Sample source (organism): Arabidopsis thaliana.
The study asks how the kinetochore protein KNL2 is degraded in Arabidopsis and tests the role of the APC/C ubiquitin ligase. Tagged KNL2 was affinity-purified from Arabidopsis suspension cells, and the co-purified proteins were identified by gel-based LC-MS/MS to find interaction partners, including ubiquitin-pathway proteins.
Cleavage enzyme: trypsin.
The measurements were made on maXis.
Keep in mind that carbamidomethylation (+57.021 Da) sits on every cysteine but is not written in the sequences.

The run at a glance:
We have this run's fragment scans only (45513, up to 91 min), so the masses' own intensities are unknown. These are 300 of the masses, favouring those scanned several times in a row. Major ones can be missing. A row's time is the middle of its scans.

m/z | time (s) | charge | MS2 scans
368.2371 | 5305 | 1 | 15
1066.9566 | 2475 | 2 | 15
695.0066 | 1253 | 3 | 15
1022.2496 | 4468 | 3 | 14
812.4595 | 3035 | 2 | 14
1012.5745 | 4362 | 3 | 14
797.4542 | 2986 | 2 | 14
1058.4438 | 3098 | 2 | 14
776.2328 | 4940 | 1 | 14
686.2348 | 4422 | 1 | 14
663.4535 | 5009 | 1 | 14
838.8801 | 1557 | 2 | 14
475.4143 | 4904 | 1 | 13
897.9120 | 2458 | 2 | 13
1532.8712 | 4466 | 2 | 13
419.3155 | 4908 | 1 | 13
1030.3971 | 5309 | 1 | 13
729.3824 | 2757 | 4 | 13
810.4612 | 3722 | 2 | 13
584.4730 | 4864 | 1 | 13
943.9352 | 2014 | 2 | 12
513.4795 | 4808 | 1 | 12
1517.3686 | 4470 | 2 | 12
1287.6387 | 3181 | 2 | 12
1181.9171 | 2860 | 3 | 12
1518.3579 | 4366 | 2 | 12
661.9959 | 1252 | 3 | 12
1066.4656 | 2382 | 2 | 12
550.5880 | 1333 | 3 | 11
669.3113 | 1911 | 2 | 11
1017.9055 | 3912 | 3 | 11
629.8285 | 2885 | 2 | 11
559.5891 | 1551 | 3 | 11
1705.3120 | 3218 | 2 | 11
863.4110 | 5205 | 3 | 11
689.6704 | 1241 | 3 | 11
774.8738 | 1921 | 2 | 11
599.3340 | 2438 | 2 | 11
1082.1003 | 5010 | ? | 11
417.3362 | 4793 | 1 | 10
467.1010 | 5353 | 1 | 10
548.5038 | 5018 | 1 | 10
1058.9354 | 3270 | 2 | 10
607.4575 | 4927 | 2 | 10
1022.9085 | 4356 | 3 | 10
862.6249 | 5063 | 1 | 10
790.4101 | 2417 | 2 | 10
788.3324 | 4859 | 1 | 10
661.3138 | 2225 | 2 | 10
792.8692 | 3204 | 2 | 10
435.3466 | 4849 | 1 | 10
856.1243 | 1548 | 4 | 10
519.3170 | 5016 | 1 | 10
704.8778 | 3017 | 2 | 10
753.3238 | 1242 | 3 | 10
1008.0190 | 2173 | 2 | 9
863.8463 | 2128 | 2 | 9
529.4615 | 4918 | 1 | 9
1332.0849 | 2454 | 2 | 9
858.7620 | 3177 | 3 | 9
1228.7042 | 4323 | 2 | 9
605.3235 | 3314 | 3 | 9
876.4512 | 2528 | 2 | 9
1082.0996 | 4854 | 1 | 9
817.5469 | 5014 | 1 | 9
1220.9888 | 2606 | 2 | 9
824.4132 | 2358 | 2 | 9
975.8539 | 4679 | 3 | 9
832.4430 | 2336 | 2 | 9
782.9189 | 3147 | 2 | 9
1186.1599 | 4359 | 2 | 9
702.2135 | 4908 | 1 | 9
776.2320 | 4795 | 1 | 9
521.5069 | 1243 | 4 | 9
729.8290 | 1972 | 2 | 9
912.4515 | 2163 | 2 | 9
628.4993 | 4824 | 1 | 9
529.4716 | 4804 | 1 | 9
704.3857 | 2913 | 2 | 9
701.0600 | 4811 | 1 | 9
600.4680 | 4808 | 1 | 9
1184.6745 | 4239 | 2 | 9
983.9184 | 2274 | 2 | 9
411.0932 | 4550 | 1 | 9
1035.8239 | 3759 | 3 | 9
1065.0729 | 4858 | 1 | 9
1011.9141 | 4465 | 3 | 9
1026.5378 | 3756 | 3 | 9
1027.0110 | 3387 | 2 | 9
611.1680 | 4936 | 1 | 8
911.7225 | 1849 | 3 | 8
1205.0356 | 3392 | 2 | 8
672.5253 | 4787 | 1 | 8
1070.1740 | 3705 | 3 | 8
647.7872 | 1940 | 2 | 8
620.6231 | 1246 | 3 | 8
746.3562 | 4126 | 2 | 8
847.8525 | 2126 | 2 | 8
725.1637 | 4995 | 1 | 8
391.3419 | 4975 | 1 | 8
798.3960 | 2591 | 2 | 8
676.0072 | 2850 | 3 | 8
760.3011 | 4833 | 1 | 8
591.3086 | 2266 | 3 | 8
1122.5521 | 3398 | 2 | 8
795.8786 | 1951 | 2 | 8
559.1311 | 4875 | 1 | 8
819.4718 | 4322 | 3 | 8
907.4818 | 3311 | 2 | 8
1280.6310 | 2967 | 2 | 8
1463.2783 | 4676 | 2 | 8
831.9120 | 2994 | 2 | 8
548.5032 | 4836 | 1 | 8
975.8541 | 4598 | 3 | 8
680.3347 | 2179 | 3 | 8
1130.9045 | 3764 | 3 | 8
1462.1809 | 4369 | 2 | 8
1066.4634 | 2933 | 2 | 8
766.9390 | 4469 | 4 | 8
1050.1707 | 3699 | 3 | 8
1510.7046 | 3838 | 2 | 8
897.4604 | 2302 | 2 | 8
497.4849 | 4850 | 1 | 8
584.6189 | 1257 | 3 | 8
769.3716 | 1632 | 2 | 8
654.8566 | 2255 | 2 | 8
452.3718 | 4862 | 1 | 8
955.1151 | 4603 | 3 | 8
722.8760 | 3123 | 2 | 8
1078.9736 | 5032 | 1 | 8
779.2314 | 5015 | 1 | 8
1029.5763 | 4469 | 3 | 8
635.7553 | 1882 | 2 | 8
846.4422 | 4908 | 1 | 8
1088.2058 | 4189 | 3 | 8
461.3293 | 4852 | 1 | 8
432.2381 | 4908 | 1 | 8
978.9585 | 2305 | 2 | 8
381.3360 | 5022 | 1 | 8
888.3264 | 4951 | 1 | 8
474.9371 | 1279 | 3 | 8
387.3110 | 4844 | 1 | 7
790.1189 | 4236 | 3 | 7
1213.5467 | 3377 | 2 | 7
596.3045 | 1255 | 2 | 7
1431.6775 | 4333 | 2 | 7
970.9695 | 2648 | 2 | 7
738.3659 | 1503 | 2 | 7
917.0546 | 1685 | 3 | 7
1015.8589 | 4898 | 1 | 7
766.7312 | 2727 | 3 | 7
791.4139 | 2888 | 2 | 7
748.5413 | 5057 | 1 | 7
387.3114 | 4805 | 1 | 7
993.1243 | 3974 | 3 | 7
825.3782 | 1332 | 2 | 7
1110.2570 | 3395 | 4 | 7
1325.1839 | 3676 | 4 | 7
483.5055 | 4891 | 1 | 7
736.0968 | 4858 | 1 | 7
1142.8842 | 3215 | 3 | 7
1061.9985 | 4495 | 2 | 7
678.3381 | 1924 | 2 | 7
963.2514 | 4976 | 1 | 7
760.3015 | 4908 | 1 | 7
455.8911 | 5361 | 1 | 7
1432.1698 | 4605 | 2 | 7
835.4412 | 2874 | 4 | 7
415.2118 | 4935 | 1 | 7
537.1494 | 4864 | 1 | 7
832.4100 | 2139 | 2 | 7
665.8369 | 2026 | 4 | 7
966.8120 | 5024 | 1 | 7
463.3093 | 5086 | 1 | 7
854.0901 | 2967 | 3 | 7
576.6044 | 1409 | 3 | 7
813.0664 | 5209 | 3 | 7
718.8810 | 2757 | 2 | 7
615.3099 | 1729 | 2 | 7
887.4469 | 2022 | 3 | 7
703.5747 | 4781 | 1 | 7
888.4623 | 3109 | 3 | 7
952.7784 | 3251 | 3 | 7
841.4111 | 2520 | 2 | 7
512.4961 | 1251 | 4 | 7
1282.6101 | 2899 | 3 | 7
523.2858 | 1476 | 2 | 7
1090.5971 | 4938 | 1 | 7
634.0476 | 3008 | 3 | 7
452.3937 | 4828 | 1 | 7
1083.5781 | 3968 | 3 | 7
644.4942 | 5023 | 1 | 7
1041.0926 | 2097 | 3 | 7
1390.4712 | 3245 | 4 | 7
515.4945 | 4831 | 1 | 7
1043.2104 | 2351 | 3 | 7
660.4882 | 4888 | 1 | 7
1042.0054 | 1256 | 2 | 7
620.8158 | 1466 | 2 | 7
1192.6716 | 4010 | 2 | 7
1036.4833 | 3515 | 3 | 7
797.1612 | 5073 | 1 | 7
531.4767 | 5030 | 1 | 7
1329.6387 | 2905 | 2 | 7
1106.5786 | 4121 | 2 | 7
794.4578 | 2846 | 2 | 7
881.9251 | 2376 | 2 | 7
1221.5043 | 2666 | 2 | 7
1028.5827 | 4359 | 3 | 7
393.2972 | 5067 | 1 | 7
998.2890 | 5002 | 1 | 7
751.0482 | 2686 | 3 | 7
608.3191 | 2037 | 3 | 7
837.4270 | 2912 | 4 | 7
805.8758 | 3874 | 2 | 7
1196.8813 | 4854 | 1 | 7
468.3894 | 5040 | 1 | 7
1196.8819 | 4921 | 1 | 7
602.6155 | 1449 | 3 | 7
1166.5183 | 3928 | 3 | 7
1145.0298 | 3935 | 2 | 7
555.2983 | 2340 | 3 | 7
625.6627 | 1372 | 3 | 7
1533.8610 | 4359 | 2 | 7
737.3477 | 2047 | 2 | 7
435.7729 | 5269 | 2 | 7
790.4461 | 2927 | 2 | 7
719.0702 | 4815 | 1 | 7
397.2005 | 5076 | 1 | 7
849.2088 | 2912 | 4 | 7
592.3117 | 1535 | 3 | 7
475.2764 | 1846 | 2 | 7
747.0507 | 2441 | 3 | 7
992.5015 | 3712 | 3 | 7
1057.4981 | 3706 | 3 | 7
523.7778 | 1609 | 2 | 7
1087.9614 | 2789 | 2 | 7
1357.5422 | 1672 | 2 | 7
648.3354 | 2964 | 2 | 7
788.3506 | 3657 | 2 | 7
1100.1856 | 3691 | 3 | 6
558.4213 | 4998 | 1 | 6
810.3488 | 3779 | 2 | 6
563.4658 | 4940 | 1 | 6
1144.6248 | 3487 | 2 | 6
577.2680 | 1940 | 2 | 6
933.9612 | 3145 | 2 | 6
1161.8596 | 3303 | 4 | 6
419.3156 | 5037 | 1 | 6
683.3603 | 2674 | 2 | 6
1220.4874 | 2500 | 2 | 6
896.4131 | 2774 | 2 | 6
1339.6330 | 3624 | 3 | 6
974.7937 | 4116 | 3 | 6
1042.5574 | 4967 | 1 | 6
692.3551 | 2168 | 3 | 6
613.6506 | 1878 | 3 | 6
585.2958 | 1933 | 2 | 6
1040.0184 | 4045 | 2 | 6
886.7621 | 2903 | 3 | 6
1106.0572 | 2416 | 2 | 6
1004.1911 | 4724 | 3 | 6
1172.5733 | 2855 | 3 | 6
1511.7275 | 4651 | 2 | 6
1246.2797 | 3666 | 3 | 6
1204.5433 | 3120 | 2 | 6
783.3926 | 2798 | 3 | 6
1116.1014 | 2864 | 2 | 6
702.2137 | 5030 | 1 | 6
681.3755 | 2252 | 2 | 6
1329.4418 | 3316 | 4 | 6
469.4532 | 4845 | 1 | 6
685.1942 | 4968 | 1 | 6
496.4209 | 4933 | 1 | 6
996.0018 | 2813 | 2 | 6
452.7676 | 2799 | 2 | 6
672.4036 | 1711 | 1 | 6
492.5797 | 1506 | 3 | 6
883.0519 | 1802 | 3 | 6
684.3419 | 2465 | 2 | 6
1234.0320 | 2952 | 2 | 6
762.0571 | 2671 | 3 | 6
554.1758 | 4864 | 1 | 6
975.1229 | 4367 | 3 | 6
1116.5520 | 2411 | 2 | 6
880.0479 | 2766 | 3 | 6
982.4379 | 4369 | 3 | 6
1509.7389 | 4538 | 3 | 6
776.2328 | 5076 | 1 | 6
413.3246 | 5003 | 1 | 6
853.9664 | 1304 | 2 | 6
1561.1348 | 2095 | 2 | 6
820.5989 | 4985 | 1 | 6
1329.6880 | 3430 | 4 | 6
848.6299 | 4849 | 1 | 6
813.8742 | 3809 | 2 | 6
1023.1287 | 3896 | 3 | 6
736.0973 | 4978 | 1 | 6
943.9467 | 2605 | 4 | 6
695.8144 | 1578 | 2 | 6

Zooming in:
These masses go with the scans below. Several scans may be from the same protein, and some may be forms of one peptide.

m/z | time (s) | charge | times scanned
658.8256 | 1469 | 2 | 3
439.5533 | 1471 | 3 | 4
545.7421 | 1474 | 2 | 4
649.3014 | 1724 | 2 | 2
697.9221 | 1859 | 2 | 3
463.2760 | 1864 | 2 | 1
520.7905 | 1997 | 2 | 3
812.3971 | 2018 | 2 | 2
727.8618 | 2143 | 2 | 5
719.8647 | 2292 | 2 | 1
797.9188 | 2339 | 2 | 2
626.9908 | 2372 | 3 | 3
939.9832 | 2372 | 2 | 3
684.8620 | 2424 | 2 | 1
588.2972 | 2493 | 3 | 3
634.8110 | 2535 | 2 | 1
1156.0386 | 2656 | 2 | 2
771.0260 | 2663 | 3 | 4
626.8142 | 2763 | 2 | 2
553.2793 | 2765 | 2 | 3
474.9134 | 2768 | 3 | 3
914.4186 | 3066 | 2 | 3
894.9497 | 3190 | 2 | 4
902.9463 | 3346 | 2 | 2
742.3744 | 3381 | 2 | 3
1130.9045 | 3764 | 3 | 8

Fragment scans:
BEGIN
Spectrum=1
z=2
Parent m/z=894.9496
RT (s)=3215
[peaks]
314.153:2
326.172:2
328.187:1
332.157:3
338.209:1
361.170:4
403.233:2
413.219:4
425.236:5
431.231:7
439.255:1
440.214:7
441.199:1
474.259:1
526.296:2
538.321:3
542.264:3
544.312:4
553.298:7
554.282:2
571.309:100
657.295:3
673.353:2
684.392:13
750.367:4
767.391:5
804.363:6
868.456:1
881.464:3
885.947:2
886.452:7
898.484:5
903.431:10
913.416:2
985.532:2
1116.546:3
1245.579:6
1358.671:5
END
Explained peaks: 413.22 is y3 +HTR, 542.26 is y4 +E, 657.30 is y5 +D, 804.36 is y6 +F, 903.43 is y7 +V, 1116.55 is y9 +NV, 1245.58 is y10 +E, 1358.67 is y11 +L, 332.16 is b3 +(+26)-FGT, 431.23 is b4 +V, 544.31 is b5 +L, 673.35 is b6 +E, 886.45 is b8 +NV, 985.53 is b9 +V, 314.15 is b3-H2O, 526.30 is b5-H2O, 868.46 is b8-H2O, 403.23 is a4, 885.95 is precursor-H2O++
Best hit: (+26)-FGTVLENVVFDEHTR (80%); alternatively something else (20%)

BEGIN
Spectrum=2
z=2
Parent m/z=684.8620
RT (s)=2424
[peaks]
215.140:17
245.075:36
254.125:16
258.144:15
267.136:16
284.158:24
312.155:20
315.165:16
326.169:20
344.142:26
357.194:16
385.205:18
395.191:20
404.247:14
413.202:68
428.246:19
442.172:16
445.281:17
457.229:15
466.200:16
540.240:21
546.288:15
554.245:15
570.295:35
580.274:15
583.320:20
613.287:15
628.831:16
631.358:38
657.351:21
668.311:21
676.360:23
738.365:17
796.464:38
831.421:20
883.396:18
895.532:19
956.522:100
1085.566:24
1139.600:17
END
Explained peaks: 445.28 is y4, 631.36 is y5 +W, 956.52 is y8 +PDI, 1085.57 is y9 +E, 284.16 is b2 +(+26)-EK, 413.20 is b3 +E, 738.37 is b6 +PDI, 428.25 is y4-NH3, 267.14 is b2-NH3, 395.19 is b3-H2O, 385.21 is a3, 676.36 is precursor-NH3++, 258.14 is internal KE
Best hit: (+26)-EKEPDIWNAIK (30%); alternatively something else (70%)

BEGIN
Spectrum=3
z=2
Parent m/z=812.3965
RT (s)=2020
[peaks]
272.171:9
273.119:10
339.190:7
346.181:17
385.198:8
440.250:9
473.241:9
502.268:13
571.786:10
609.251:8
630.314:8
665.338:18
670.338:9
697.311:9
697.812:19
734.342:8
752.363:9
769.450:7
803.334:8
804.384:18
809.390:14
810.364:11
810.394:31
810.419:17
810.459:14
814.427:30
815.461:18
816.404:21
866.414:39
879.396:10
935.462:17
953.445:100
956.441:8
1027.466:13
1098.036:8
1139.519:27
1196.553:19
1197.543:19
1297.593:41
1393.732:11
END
Explained peaks: 346.18 is y3 +GNR, 502.27 is y5 +GV, 665.34 is y6 +Y, 752.36 is y7 +S, 809.39 is y8 +G, 866.41 is y9 +G, 953.45 is y10 +S, 1139.52 is y11 +W, 1196.55 is y12 +G, 1297.59 is y13 +T, 697.31 is y14-H2O++, 697.81 is y14-NH3++, 273.12 is internal NTG
Best hit: LVNTGWSGGSYGVGNR (99%)

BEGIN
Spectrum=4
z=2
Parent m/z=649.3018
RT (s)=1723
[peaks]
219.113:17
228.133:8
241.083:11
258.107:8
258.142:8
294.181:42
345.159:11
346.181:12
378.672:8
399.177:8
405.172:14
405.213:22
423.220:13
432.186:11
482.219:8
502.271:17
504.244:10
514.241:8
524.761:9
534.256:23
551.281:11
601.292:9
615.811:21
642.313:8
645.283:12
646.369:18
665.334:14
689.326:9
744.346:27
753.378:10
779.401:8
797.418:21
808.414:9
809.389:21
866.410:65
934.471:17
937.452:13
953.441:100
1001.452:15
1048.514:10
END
Relative to scan 3, this peptide measures about 326.19 Da lighter. Recurring here: scan 3's y3, y5, y6, y8, y9 and y10.
Explained peaks: 346.18 is y3 +GNR, 502.27 is y5 +GV, 665.33 is y6 +Y, 809.39 is y8 +GS, 866.41 is y9 +G, 953.44 is y10 +S, 432.19 is b4
Best hit: TGWSGGSYGVGNR (99%)

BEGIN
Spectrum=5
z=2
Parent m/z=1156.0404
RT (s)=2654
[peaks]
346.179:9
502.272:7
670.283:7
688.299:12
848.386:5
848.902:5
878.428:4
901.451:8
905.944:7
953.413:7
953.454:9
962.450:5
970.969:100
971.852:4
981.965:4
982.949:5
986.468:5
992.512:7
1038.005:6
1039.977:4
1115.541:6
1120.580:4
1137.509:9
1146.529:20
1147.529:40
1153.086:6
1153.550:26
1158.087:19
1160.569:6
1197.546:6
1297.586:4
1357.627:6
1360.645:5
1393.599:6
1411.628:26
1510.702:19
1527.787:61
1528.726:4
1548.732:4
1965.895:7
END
Compared with scan 3, the neutral mass is about 687.29 Da heavier. Recurring here: scan 3's y3, y5, y10 and y13.
Explained peaks: 346.18 is y3 +GNR, 502.27 is y5 +GV, 953.45 is y10, 1297.59 is y13 +TGW, 1411.63 is y14 +N, 1510.70 is y15 +V, 688.30 is b7, 1115.54 is b11, 1965.90 is b20, 848.39 is y9-H2O, 1393.60 is y14-H2O, 1039.98 is y21-NH3++, 670.28 is b7-H2O, 1147.53 is precursor-NH3++
Best hit: SQGATGWLVNTGWSGGSYGVGNR (90%)

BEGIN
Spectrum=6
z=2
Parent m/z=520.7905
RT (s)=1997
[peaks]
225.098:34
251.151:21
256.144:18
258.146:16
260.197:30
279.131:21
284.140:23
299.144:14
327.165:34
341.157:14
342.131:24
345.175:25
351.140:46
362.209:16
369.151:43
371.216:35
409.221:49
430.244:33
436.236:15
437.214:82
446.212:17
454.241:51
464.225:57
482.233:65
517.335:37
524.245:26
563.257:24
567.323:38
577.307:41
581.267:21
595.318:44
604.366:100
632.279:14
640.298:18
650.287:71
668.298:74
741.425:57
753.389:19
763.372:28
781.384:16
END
Explained peaks: 260.20 is y2 +LK, 517.34 is y5 +GSL, 604.37 is y6 +S, 741.43 is y7 +H, 371.22 is y7++, 437.21 is b4, 524.25 is b5 +S, 581.27 is b6 +G, 668.30 is b7 +S, 781.38 is b8 +L, 362.21 is y7-H2O++, 563.26 is b6-H2O, 650.29 is b7-H2O, 763.37 is b8-H2O, 409.22 is a4, 753.39 is a8, 225.10 is internal HS, 251.15 is internal IH, 258.15 is internal GSL, 345.18 is internal SGSL, 369.15 is internal HSGS
Best hit: DAIHSGSLLK (99%)

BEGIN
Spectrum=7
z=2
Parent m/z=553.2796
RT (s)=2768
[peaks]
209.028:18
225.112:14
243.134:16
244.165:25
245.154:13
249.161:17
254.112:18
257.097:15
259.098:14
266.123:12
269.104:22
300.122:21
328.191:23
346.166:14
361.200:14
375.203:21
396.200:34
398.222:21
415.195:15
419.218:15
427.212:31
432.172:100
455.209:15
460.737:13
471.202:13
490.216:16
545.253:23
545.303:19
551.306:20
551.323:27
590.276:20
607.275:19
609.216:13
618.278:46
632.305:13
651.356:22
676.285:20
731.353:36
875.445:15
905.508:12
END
Explained peaks: 244.17 is y2 +PK, 375.20 is y3 +M, 651.36 is y5 +YL, 455.21 is b4, 618.28 is b5 +Y, 731.35 is b6 +L, 427.21 is a4, 590.28 is a5
Best hit: SVMHYLMPK (95%)

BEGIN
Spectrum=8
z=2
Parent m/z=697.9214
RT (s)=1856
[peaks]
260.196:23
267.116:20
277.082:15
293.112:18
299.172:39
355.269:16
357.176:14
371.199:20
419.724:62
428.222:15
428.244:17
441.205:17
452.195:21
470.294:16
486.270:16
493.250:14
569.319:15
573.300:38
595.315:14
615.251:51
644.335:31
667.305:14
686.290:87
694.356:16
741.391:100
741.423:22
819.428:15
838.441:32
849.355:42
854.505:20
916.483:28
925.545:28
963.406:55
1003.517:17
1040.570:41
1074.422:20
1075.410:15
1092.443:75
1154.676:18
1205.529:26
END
Explained peaks: 260.20 is y2 +LK, 741.42 is y7, 854.51 is y8 +I, 925.55 is y9 +A, 1040.57 is y10 +D, 355.27 is b3 +KII, 470.29 is b4 +D
Best hit: KIIDAIHSGSLLK (90%)

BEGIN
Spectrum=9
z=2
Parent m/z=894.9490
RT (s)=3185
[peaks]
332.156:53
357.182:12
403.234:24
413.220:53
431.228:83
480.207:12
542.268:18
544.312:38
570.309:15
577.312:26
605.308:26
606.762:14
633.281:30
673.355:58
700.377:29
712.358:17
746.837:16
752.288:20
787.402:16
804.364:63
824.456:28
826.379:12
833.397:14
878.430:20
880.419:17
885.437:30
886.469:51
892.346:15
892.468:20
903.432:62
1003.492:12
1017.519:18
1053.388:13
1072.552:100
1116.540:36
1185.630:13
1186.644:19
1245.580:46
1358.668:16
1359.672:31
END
Explained peaks: 413.22 is y3 +HTR, 542.27 is y4 +E, 804.36 is y6 +FD, 903.43 is y7 +V, 1116.54 is y9 +NV, 1245.58 is y10 +E, 1358.67 is y11 +L, 332.16 is b3 +(+26)-FGT, 431.23 is b4 +V, 544.31 is b5 +L, 673.36 is b6 +E, 787.40 is b7 +N, 886.47 is b8 +V, 403.23 is a4
Best hit: (+26)-FGTVLENVVFDEHTR (90%)

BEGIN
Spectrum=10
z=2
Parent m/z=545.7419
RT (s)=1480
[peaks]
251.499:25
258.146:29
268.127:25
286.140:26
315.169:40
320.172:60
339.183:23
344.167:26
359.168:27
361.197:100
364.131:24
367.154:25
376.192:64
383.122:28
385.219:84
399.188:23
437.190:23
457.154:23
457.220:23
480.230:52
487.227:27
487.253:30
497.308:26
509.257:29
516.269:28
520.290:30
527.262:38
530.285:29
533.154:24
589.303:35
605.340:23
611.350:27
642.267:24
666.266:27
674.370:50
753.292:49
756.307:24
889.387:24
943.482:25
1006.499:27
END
Explained peaks: 666.27 is y6, 753.29 is y7 +S, 642.27 is b6, 756.31 is b7 +N, 320.17 is b3-H2O
Best hit: SLHSGCNMGK (80%); alternatively something else (20%)

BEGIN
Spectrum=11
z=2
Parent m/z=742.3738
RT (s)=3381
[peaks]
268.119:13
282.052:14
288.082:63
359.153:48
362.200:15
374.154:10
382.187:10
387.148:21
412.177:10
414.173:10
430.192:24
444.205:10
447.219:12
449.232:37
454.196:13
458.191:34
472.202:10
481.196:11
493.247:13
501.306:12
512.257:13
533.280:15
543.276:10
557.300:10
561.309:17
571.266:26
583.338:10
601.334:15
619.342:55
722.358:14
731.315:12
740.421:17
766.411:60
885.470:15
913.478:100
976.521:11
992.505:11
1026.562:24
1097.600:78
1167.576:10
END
Explained peaks: 362.20 is y4, 449.23 is y5 +S, 619.34 is y7 +GL, 766.41 is y8 +F, 913.48 is y9 +F, 1026.56 is y10 +L, 1097.60 is y11 +A, 288.08 is b3 +DGD, 387.15 is b4 +V, 458.19 is b5 +A, 571.27 is b6 +L, 601.33 is y7-H2O, 430.19 is a5, 543.28 is a6
Best hit: DGDVALFFGLSGTGK (99%)

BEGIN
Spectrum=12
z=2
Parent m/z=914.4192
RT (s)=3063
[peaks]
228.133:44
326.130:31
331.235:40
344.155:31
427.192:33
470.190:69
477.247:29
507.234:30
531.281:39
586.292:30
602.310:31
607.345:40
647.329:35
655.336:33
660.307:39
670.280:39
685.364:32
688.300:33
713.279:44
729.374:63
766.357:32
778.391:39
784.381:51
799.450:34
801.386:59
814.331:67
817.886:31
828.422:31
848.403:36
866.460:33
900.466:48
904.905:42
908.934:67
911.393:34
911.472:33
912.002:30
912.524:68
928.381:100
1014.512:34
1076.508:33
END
Against scan 5, the neutral mass is about 483.24 Da lighter. Recurring here: scan 5's b7. Shifted by that mass: scan 5's y13 to 814.33 (y8 here), y14 to 928.38 (y9 here).
Explained peaks: 326.13 is y3 +GSY, 470.19 is y5 +SG, 713.28 is y7 +GW, 814.33 is y8 +T, 928.38 is y9 +N, 344.16 is b4, 688.30 is b7 +TGW, 801.39 is b8 +L, 900.47 is b9 +V, 1014.51 is b10 +N, 427.19 is b5-H2O, 660.31 is a7
Best hit: SQGATGWLVNTGWSGGSY (90%)

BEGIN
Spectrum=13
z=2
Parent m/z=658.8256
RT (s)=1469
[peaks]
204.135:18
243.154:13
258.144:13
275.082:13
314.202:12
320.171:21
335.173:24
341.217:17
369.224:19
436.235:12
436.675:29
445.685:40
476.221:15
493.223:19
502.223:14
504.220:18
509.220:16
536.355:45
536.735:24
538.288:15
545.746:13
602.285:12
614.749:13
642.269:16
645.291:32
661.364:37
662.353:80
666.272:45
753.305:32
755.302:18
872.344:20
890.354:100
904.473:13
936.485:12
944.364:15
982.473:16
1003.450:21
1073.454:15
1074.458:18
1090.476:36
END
Explained peaks: 204.14 is y2 +GK, 335.17 is y3 +M, 666.27 is y6 +GCN, 753.31 is y7 +S, 890.35 is y8 +H, 445.69 is y8++, 1003.45 is y9 +L, 502.22 is y9++, 1090.48 is y10 +S, 545.75 is y10++, 602.29 is y11++ +L, 314.20 is b3 +ILS, 982.47 is b9, 872.34 is y8-H2O, 436.68 is y8-H2O++, 493.22 is y9-H2O++, 1073.45 is y10-NH3, 536.74 is y10-H2O++, 275.08 is internal CN, 1074.46 is y10-NH3 13C
Best hit: ILSLHSGCNMGK (99%)

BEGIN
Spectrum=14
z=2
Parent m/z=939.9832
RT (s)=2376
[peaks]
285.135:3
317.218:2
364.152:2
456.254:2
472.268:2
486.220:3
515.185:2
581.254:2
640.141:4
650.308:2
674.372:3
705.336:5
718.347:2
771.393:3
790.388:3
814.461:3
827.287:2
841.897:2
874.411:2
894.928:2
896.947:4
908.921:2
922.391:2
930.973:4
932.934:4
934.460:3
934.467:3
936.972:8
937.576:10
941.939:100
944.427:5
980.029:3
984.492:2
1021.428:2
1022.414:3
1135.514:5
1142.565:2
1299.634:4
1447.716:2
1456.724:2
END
Explained peaks: 317.22 is y3 +GIK, 790.39 is y8, 285.14 is b2 +HF, 705.34 is b6, 1447.72 is b14, 930.97 is precursor-H2O++
Best hit: HFISGYTALVAGTEDGIK (65%); alternatively something else (35%)

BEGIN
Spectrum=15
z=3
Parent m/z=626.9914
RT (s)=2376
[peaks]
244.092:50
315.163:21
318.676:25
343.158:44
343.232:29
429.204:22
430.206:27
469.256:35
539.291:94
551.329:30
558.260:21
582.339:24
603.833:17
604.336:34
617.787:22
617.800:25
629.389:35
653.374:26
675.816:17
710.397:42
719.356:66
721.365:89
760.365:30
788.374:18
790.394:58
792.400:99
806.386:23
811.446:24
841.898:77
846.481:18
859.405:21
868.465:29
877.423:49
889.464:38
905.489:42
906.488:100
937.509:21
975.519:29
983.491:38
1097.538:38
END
Explained peaks: 719.36 is y7, 790.39 is y8 +A, 889.46 is y9 +V, 806.39 is b7, 877.42 is b8 +A, 788.37 is b7-H2O, 859.41 is b8-H2O, 430.21 is b8-H2O++
Best hit: HFISGYTALVAGTEDGIK (90%)

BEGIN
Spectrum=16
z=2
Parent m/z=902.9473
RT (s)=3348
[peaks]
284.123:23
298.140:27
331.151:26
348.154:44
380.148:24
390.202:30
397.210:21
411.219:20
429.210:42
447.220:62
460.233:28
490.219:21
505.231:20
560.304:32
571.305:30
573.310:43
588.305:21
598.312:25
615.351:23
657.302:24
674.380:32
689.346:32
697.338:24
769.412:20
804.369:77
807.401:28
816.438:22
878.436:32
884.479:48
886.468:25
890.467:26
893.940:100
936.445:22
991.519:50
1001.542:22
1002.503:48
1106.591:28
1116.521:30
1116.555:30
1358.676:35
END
Compared with scan 9, this peptide measures about 16.00 Da heavier. Recurring here: that scan's y6, y9 and y11. Moved by the same mass: scan 9's b3 to 348.15, b4 to 447.22, b5 to 560.30, b6 to 689.35.
Explained peaks: 657.30 is y5, 804.37 is y6 +F, 1002.50 is y8 +VV, 1116.56 is y9 +N, 1358.68 is y11 +LE, 348.15 is b3 +(ac)-FGT, 447.22 is b4 +V, 560.30 is b5 +L, 689.35 is b6 +E, 1001.54 is b9 +NVV, 429.21 is b4-H2O, 893.94 is precursor-H2O++
Best hit: (ac)-FGTVLENVVFDEHTR (90%)

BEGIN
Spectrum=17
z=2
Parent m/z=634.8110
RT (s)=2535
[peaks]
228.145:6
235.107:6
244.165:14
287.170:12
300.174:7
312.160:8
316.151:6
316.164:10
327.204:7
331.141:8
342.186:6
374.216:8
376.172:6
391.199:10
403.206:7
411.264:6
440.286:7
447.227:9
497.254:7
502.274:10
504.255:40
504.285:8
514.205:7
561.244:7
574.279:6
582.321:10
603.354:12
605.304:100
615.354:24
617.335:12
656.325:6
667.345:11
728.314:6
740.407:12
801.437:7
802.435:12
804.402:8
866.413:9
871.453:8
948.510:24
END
Explained peaks: 244.17 is y2 +PK, 391.20 is y3 +M(ox), 504.29 is y4 +L, 667.35 is y5 +Y, 804.40 is y6 +H, 235.11 is b2 +FS, 327.20 is y3-CH4SO, 440.29 is y4-CH4SO, 740.41 is y6-CH4SO, 316.16 is b3-H2O
Best hit: FSVMHYLM(ox)PK (90%)

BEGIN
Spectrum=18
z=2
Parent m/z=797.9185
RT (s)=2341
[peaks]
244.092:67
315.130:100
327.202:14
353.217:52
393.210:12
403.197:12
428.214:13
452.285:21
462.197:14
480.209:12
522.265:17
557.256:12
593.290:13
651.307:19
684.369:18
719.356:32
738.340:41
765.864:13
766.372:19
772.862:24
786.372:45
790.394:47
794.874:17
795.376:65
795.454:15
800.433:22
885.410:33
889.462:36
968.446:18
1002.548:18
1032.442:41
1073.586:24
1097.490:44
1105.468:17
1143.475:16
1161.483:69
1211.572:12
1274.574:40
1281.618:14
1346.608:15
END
Compared with scan 15, the neutral mass is about 284.13 Da lighter. The peaks in common include scan 15's y7, y8 and y9. Moved by the same mass: that scan's b8 to 593.29 (b6 here).
Explained peaks: 719.36 is y7, 790.39 is y8 +A, 889.46 is y9 +V, 1002.55 is y10 +L, 1073.59 is y11 +A, 593.29 is b6, 403.20 is b4-H2O
Best hit: ISGYTALVAGTEDGIK (90%)

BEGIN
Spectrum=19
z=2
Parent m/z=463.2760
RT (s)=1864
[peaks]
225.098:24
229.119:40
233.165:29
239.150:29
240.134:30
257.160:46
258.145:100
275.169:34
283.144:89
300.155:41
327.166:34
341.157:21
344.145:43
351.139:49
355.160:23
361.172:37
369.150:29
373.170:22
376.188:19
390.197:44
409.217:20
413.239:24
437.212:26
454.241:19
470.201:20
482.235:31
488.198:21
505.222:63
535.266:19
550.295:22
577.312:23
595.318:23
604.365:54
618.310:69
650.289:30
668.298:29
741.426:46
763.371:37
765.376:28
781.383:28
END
Against scan 6, the neutral mass is about 115.03 Da lighter. Recurring here: that scan's y6 and y7. Shifted by that mass: scan 6's b5 to 409.22 (b4 here).
Explained peaks: 604.37 is y6, 741.43 is y7 +H, 409.22 is b4, 535.27 is b6-H2O
Best hit: AIHSGSLLK (70%); alternatively something else (30%)

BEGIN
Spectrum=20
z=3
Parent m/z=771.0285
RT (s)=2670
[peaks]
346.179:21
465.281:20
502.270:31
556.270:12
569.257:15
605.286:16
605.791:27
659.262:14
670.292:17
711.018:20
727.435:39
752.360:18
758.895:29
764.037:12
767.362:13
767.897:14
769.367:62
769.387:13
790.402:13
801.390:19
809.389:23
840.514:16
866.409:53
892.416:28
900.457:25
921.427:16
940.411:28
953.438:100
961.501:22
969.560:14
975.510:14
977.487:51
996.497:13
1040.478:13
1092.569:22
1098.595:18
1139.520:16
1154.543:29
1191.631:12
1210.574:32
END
Same neutral mass as scan 5, at another charge and at about the same time. The peaks in common include that scan's y3, y5 and y10.
Explained peaks: 346.18 is y3 +GNR, 502.27 is y5 +GV, 752.36 is y7 +SY, 809.39 is y8 +G, 866.41 is y9 +G, 953.44 is y10 +S, 1139.52 is y11 +W, 801.39 is b8, 900.46 is b9 +V, 670.29 is b7-H2O, 996.50 is b10-H2O, 1154.54 is b12-H2O
Best hit: SQGATGWLVNTGWSGGSYGVGNR (90%)

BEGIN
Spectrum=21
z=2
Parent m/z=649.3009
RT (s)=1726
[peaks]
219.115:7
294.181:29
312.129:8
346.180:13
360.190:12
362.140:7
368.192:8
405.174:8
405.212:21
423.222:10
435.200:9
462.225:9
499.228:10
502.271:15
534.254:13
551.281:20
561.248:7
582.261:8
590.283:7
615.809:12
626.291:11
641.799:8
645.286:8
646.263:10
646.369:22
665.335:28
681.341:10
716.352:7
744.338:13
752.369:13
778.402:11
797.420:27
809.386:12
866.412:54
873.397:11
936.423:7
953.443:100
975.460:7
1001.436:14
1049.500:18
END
Same precursor as scan 4 and at about the same time. Recurring here: scan 4's y3, y5, y6, y8, y9 and y10.
Explained peaks: 346.18 is y3 +GNR, 502.27 is y5 +GV, 665.34 is y6 +Y, 752.37 is y7 +S, 809.39 is y8 +G, 866.41 is y9 +G, 953.44 is y10 +S, 936.42 is y10-NH3
Best hit: TGWSGGSYGVGNR (99%)

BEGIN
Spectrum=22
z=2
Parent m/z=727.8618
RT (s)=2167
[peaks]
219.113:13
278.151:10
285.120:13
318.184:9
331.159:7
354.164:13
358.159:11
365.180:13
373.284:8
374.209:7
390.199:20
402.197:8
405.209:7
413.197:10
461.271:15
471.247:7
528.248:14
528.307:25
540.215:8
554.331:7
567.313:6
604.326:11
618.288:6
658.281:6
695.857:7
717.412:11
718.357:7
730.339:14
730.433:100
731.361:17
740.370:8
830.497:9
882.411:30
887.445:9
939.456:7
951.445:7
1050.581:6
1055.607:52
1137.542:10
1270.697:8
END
Explained peaks: 1137.54 is y9, 318.18 is b3 +GLF, 405.21 is b4 +S, 951.45 is b8, 887.45 is y7-CH4SO
Best hit: GLFSVM(ox)HYLM(ox)PK (90%)

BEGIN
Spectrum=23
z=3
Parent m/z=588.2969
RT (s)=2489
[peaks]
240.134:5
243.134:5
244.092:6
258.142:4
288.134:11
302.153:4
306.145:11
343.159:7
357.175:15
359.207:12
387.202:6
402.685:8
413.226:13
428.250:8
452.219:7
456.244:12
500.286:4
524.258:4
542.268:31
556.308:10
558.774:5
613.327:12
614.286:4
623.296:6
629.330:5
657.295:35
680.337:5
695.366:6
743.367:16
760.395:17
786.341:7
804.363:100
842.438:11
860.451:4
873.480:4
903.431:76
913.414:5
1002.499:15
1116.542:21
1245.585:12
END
Against scan 9, the neutral mass is about 26.01 Da lighter. The peaks in common include that scan's y3, y4, y6, y7, y9 and y10. Moved by the same mass: that scan's b3 to 306.15, b8 to 860.45.
Explained peaks: 413.23 is y3 +HTR, 542.27 is y4 +E, 657.30 is y5 +D, 804.36 is y6 +F, 402.69 is y6++, 903.43 is y7 +V, 452.22 is y7++, 1002.50 is y8 +V, 1116.54 is y9 +N, 558.77 is y9++, 1245.59 is y10 +E, 623.30 is y10++, 306.15 is b3 +FGT, 860.45 is b8, 524.26 is y4-H2O, 614.29 is y10-H2O++, 288.13 is b3-H2O, 387.20 is b4-H2O, 500.29 is b5-H2O, 629.33 is b6-H2O, 743.37 is b7-H2O, 842.44 is b8-H2O, 243.13 is internal LE, 244.09 is internal EN, 343.16 is internal ENV, 357.18 is internal LEN, 456.24 is internal VLEN
Best hit: FGTVLENVVFDEHTR (99%)

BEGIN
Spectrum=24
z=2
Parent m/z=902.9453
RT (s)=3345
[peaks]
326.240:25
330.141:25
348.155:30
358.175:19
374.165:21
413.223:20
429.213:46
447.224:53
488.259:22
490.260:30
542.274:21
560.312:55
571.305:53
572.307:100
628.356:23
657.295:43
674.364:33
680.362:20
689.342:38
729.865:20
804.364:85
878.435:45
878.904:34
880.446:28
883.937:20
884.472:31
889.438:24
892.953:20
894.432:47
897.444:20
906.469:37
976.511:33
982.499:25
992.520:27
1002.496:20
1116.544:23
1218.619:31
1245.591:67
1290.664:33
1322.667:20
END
Same precursor as scan 16 and at about the same time. Shared peaks include that scan's b3, b4, b5, b6, y5, y6, y8 and y9.
Explained peaks: 413.22 is y3 +HTR, 542.27 is y4 +E, 657.30 is y5 +D, 804.36 is y6 +F, 1002.50 is y8 +VV, 1116.54 is y9 +N, 1245.59 is y10 +E, 348.16 is b3 +(ac)-FGT, 447.22 is b4 +V, 560.31 is b5 +L, 689.34 is b6 +E, 330.14 is b3-H2O, 429.21 is b4-H2O, 894.43 is precursor-NH3++
Best hit: (ac)-FGTVLENVVFDEHTR (90%)

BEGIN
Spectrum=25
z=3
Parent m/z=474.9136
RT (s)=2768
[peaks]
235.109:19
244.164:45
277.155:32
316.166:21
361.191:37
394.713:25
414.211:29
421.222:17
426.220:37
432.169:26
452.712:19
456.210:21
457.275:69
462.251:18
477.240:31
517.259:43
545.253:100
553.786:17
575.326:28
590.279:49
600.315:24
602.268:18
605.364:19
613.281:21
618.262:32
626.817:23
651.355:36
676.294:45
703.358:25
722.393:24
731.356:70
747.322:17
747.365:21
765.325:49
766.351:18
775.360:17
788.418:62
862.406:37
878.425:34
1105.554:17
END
Explained peaks: 244.16 is y2 +PK, 651.36 is y5 +YLM, 788.42 is y6 +H, 394.71 is y6++, 1105.55 is y9 +SVM, 626.82 is y10++ +F, 590.28 is b10++
Best hit: GLFSVMHYLMPK (90%)

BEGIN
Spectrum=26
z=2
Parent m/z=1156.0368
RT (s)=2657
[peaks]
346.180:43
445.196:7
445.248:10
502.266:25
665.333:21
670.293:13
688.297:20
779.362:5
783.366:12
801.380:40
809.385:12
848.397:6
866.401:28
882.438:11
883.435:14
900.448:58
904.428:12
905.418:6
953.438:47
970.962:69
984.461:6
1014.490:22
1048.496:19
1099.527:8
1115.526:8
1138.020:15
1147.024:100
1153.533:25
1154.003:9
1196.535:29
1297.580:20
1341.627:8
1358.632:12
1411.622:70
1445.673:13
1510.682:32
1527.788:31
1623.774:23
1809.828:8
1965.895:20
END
The same neutral mass as scan 20, in a different charge state and at about the same time. Shared peaks include scan 20's b8, b9, y3, y5, y8, y9 and y10.
Explained peaks: 346.18 is y3 +GNR, 445.25 is y4 +V, 502.27 is y5 +G, 665.33 is y6 +Y, 809.39 is y8 +GS, 866.40 is y9 +G, 953.44 is y10 +S, 1196.54 is y12 +GW, 1297.58 is y13 +T, 1411.62 is y14 +N, 1510.68 is y15 +V, 1623.77 is y16 +L, 905.42 is y17++ +W, 984.46 is y19++ +TG, 1048.50 is y21++ +GA, 445.20 is b5, 688.30 is b7 +GW, 801.38 is b8 +L, 900.45 is b9 +V, 1014.49 is b10 +N, 1115.53 is b11 +T, 1358.63 is b13 +GW, 1445.67 is b14 +S, 1809.83 is b18, 1965.90 is b20 +GV, 848.40 is y9-H2O, 670.29 is b7-H2O, 783.37 is b8-H2O, 882.44 is b9-H2O, 883.44 is b9-NH3, 1341.63 is b13-NH3, 1147.02 is precursor-H2O++
Best hit: SQGATGWLVNTGWSGGSYGVGNR (90%)

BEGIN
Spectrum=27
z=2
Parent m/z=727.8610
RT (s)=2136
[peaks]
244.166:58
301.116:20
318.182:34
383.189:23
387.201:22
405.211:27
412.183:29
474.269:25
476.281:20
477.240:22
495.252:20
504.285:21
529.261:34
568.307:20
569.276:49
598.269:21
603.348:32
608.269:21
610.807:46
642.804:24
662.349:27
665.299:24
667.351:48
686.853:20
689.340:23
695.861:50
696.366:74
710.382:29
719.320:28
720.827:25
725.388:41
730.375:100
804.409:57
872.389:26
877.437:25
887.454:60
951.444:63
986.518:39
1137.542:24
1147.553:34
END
Same precursor as scan 22. Recurring here: that scan's b3, b4, b8 and y9.
Explained peaks: 244.17 is y2 +PK, 667.35 is y5 +YLM(ox), 804.41 is y6 +H, 1137.54 is y9 +SVM(ox), 569.28 is y9++, 642.80 is y10++ +F, 318.18 is b3 +GLF, 405.21 is b4 +S, 504.29 is b5 +V, 951.44 is b8 +M(ox)HY, 603.35 is y5-CH4SO, 986.52 is y8-CH4SO, 610.81 is y10-CH4SO++, 387.20 is b4-H2O, 695.86 is precursor-CH4SO++, 696.37 is precursor-CH4SO++ 13C
Best hit: GLFSVM(ox)HYLM(ox)PK (99%)

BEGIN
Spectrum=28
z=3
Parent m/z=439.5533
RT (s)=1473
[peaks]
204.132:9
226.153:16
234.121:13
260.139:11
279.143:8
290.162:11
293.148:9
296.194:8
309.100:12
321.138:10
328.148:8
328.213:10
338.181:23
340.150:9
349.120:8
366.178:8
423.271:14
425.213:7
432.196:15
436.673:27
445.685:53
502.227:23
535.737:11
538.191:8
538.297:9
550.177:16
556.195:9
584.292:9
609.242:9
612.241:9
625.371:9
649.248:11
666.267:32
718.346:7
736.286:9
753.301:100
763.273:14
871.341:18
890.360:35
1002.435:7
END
Same neutral mass as scan 13, in a different charge state and at about the same time. Shared peaks include scan 13's y2, y6, y7, y8, y8++ and y9++.
Explained peaks: 204.13 is y2 +GK, 609.24 is y5 +CNM, 666.27 is y6 +G, 753.30 is y7 +S, 890.36 is y8 +H, 445.69 is y8++, 502.23 is y9++ +L, 432.20 is y4-NH3, 649.25 is y6-NH3, 736.29 is y7-NH3, 436.67 is y8-H2O++, 296.19 is b3-H2O, 338.18 is internal SLH, 425.21 is internal SLHS
Best hit: ILSLHSGCNMGK (99%)

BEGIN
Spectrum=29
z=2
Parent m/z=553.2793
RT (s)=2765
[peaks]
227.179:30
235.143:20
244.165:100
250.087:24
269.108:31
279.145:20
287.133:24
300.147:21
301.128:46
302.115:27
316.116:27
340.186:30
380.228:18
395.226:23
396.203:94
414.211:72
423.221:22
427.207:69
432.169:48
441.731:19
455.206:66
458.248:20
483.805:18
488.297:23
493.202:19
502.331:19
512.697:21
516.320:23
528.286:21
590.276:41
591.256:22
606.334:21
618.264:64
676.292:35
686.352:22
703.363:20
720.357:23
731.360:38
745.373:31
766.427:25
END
Same precursor as scan 7 and at about the same time. The peaks in common include scan 7's b4, b5, b6 and y2.
Explained peaks: 244.17 is y2 +PK, 488.30 is y4 +LM, 455.21 is b4, 618.26 is b5 +Y, 731.36 is b6 +L, 590.28 is a5, 703.36 is a6, 414.21 is internal HYL, 432.17 is internal MHY
Best hit: SVMHYLMPK (90%)

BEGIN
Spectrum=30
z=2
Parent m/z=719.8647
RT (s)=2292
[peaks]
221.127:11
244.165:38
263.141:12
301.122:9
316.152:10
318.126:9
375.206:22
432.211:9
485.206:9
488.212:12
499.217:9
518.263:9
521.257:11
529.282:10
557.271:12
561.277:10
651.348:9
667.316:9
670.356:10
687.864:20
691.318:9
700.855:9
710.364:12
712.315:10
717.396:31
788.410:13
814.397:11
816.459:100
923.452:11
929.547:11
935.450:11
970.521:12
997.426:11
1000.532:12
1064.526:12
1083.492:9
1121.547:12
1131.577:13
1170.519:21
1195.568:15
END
Against scan 27, the neutral mass is about 15.99 Da lighter. Recurring here: that scan's y2. Shifted by that mass, divided by the ion's charge: that scan's y5 to 651.35, y6 to 788.41, y9 to 1121.55, y9++ to 561.28.
Explained peaks: 244.17 is y2 +PK, 375.21 is y3 +M, 651.35 is y5 +YL, 788.41 is y6 +H, 935.45 is y7 +M(ox), 1121.55 is y9 +SV, 561.28 is y9++, 1064.53 is b9, 1195.57 is b10 +M, 970.52 is y8-CH4SO, 529.28 is y9-CH4SO++, 687.86 is precursor-CH4SO++
Best hit: GLFSVM(ox)HYLMPK (99%)

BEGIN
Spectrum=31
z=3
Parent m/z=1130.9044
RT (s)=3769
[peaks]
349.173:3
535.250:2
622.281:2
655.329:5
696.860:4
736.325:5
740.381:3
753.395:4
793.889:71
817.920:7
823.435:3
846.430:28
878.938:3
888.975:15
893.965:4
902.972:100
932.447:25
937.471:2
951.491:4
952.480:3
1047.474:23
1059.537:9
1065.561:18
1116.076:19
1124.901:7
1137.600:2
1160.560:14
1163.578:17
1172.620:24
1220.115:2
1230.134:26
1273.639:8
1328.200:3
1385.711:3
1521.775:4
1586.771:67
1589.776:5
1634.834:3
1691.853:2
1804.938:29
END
Explained peaks: 349.17 is y3 +SDK, 535.25 is y4 +W, 622.28 is y5 +S, 736.33 is y6 +N, 932.45 is y8 +PV, 1047.47 is y9 +D, 1160.56 is y10 +L, 1273.64 is y11 +I, 1586.77 is y14 +PSE, 793.89 is y14++, 878.94 is y16++ +GI, 1163.58 is y21++, 1220.12 is y22++ +I, 823.44 is b7, 952.48 is b8 +E, 1065.56 is b9 +I, 696.86 is b12++ +PTE, 753.40 is b13++ +I, 1634.83 is b14 +E, 817.92 is b14++, 1691.85 is b15 +G, 846.43 is b15++, 1804.94 is b16 +I, 902.97 is b16++, 951.49 is b17++ +P, 1059.54 is b19++ +SE, 1116.08 is b20++ +I, 1172.62 is b21++ +L, 1230.13 is b22++ +D, 1328.20 is b24++ +PV, 1521.78 is b27++ +NSW, 893.97 is b16-H2O++, 1124.90 is precursor-H2O+++, 655.33 is internal PSEILD
Best hit: KTEIFGFEIPTEIEGIPSEILDPVNSWSDK (99%)

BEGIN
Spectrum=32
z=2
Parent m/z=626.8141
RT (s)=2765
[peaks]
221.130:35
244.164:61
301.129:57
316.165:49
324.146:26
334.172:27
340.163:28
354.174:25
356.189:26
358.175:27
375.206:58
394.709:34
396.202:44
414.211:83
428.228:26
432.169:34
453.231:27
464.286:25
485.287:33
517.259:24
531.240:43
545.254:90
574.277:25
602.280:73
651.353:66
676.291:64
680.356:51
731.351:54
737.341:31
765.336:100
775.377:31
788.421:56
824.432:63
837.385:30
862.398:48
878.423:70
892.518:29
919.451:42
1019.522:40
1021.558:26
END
Compared with scan 17, the neutral mass is about 15.99 Da lighter. The peaks in common include scan 17's y2. Moved by the same mass: that scan's y3 to 375.21, y5 to 651.35, y6 to 788.42.
Explained peaks: 244.16 is y2 +PK, 375.21 is y3 +M, 651.35 is y5 +YL, 788.42 is y6 +H, 394.71 is y6++, 919.45 is y7 +M, 334.17 is b3 +FSV, 602.28 is b5 +MH, 765.34 is b6 +Y, 878.42 is b7 +L, 358.18 is y3-NH3, 316.17 is b3-H2O, 574.28 is a5, 737.34 is a6, 414.21 is internal HYL, 432.17 is internal MHY, 531.24 is internal VMHY, 545.25 is internal MHYL
Best hit: FSVMHYLMPK (99%)

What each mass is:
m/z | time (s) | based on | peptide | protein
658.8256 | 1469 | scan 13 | ILSLHSGCNMGK | PCK1 (or a close relative)
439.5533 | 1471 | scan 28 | ILSLHSGCNMGK | PCK1 (or a close relative)
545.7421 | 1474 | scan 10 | SLHSGCNMGK (uncertain) | PCK1 (or a close relative), if the peptide is right
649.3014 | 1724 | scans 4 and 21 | TGWSGGSYGVGNR | PCK1
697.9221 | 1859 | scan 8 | KIIDAIHSGSLLK | PCK1
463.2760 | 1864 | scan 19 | AIHSGSLLK (uncertain) | PCK1, if the peptide is right
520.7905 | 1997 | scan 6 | DAIHSGSLLK | PCK1
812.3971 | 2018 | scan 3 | LVNTGWSGGSYGVGNR | PCK1
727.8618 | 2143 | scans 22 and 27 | GLFSVM(ox)HYLM(ox)PK | PCK1
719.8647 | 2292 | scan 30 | GLFSVM(ox)HYLMPK | PCK1
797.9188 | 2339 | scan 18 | ISGYTALVAGTEDGIK | PCK1
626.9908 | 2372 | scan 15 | HFISGYTALVAGTEDGIK | PCK1
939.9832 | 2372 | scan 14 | HFISGYTALVAGTEDGIK (uncertain) | PCK1, if the peptide is right
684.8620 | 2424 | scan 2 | (+26)-EKEPDIWNAIK (only a guess) | PCK1, if the peptide is right
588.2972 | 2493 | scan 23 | FGTVLENVVFDEHTR | PCK1 (or a close relative)
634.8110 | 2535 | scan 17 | FSVMHYLM(ox)PK | PCK1
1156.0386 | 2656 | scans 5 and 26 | SQGATGWLVNTGWSGGSYGVGNR | PCK1
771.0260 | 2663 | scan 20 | SQGATGWLVNTGWSGGSYGVGNR | PCK1
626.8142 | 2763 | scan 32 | FSVMHYLMPK | PCK1
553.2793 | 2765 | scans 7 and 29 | SVMHYLMPK | PCK1
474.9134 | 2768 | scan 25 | GLFSVMHYLMPK | PCK1
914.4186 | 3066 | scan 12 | SQGATGWLVNTGWSGGSY | PCK1
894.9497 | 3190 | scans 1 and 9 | (+26)-FGTVLENVVFDEHTR | PCK1 (or a close relative)
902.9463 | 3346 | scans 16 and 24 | (ac)-FGTVLENVVFDEHTR | PCK1 (or a close relative)
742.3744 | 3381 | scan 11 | DGDVALFFGLSGTGK | PCK1 (or a close relative)
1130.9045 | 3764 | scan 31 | KTEIFGFEIPTEIEGIPSEILDPVNSWSDK | PCK1

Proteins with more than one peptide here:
- Scans 3, 4, 5, 6, 7, 8, 9, 11, 12, 13, 15, 16, 17, 18, 20, 21, 22, 23, 24, 25, 26, 27, 28, 29, 30, 31 and 32: 15 peptides of Phosphoenolpyruvate carboxykinase (ATP) 1 (PCK1, Q9T074). These scans cover residues 335-346, 349-375, 427-441, 503-520, 552-574, 582-594 and 599-628 of its 671 residues. 3 of the peptides could also come from a close relative. Scans 1, 2, 10, 14 and 19 may belong here too.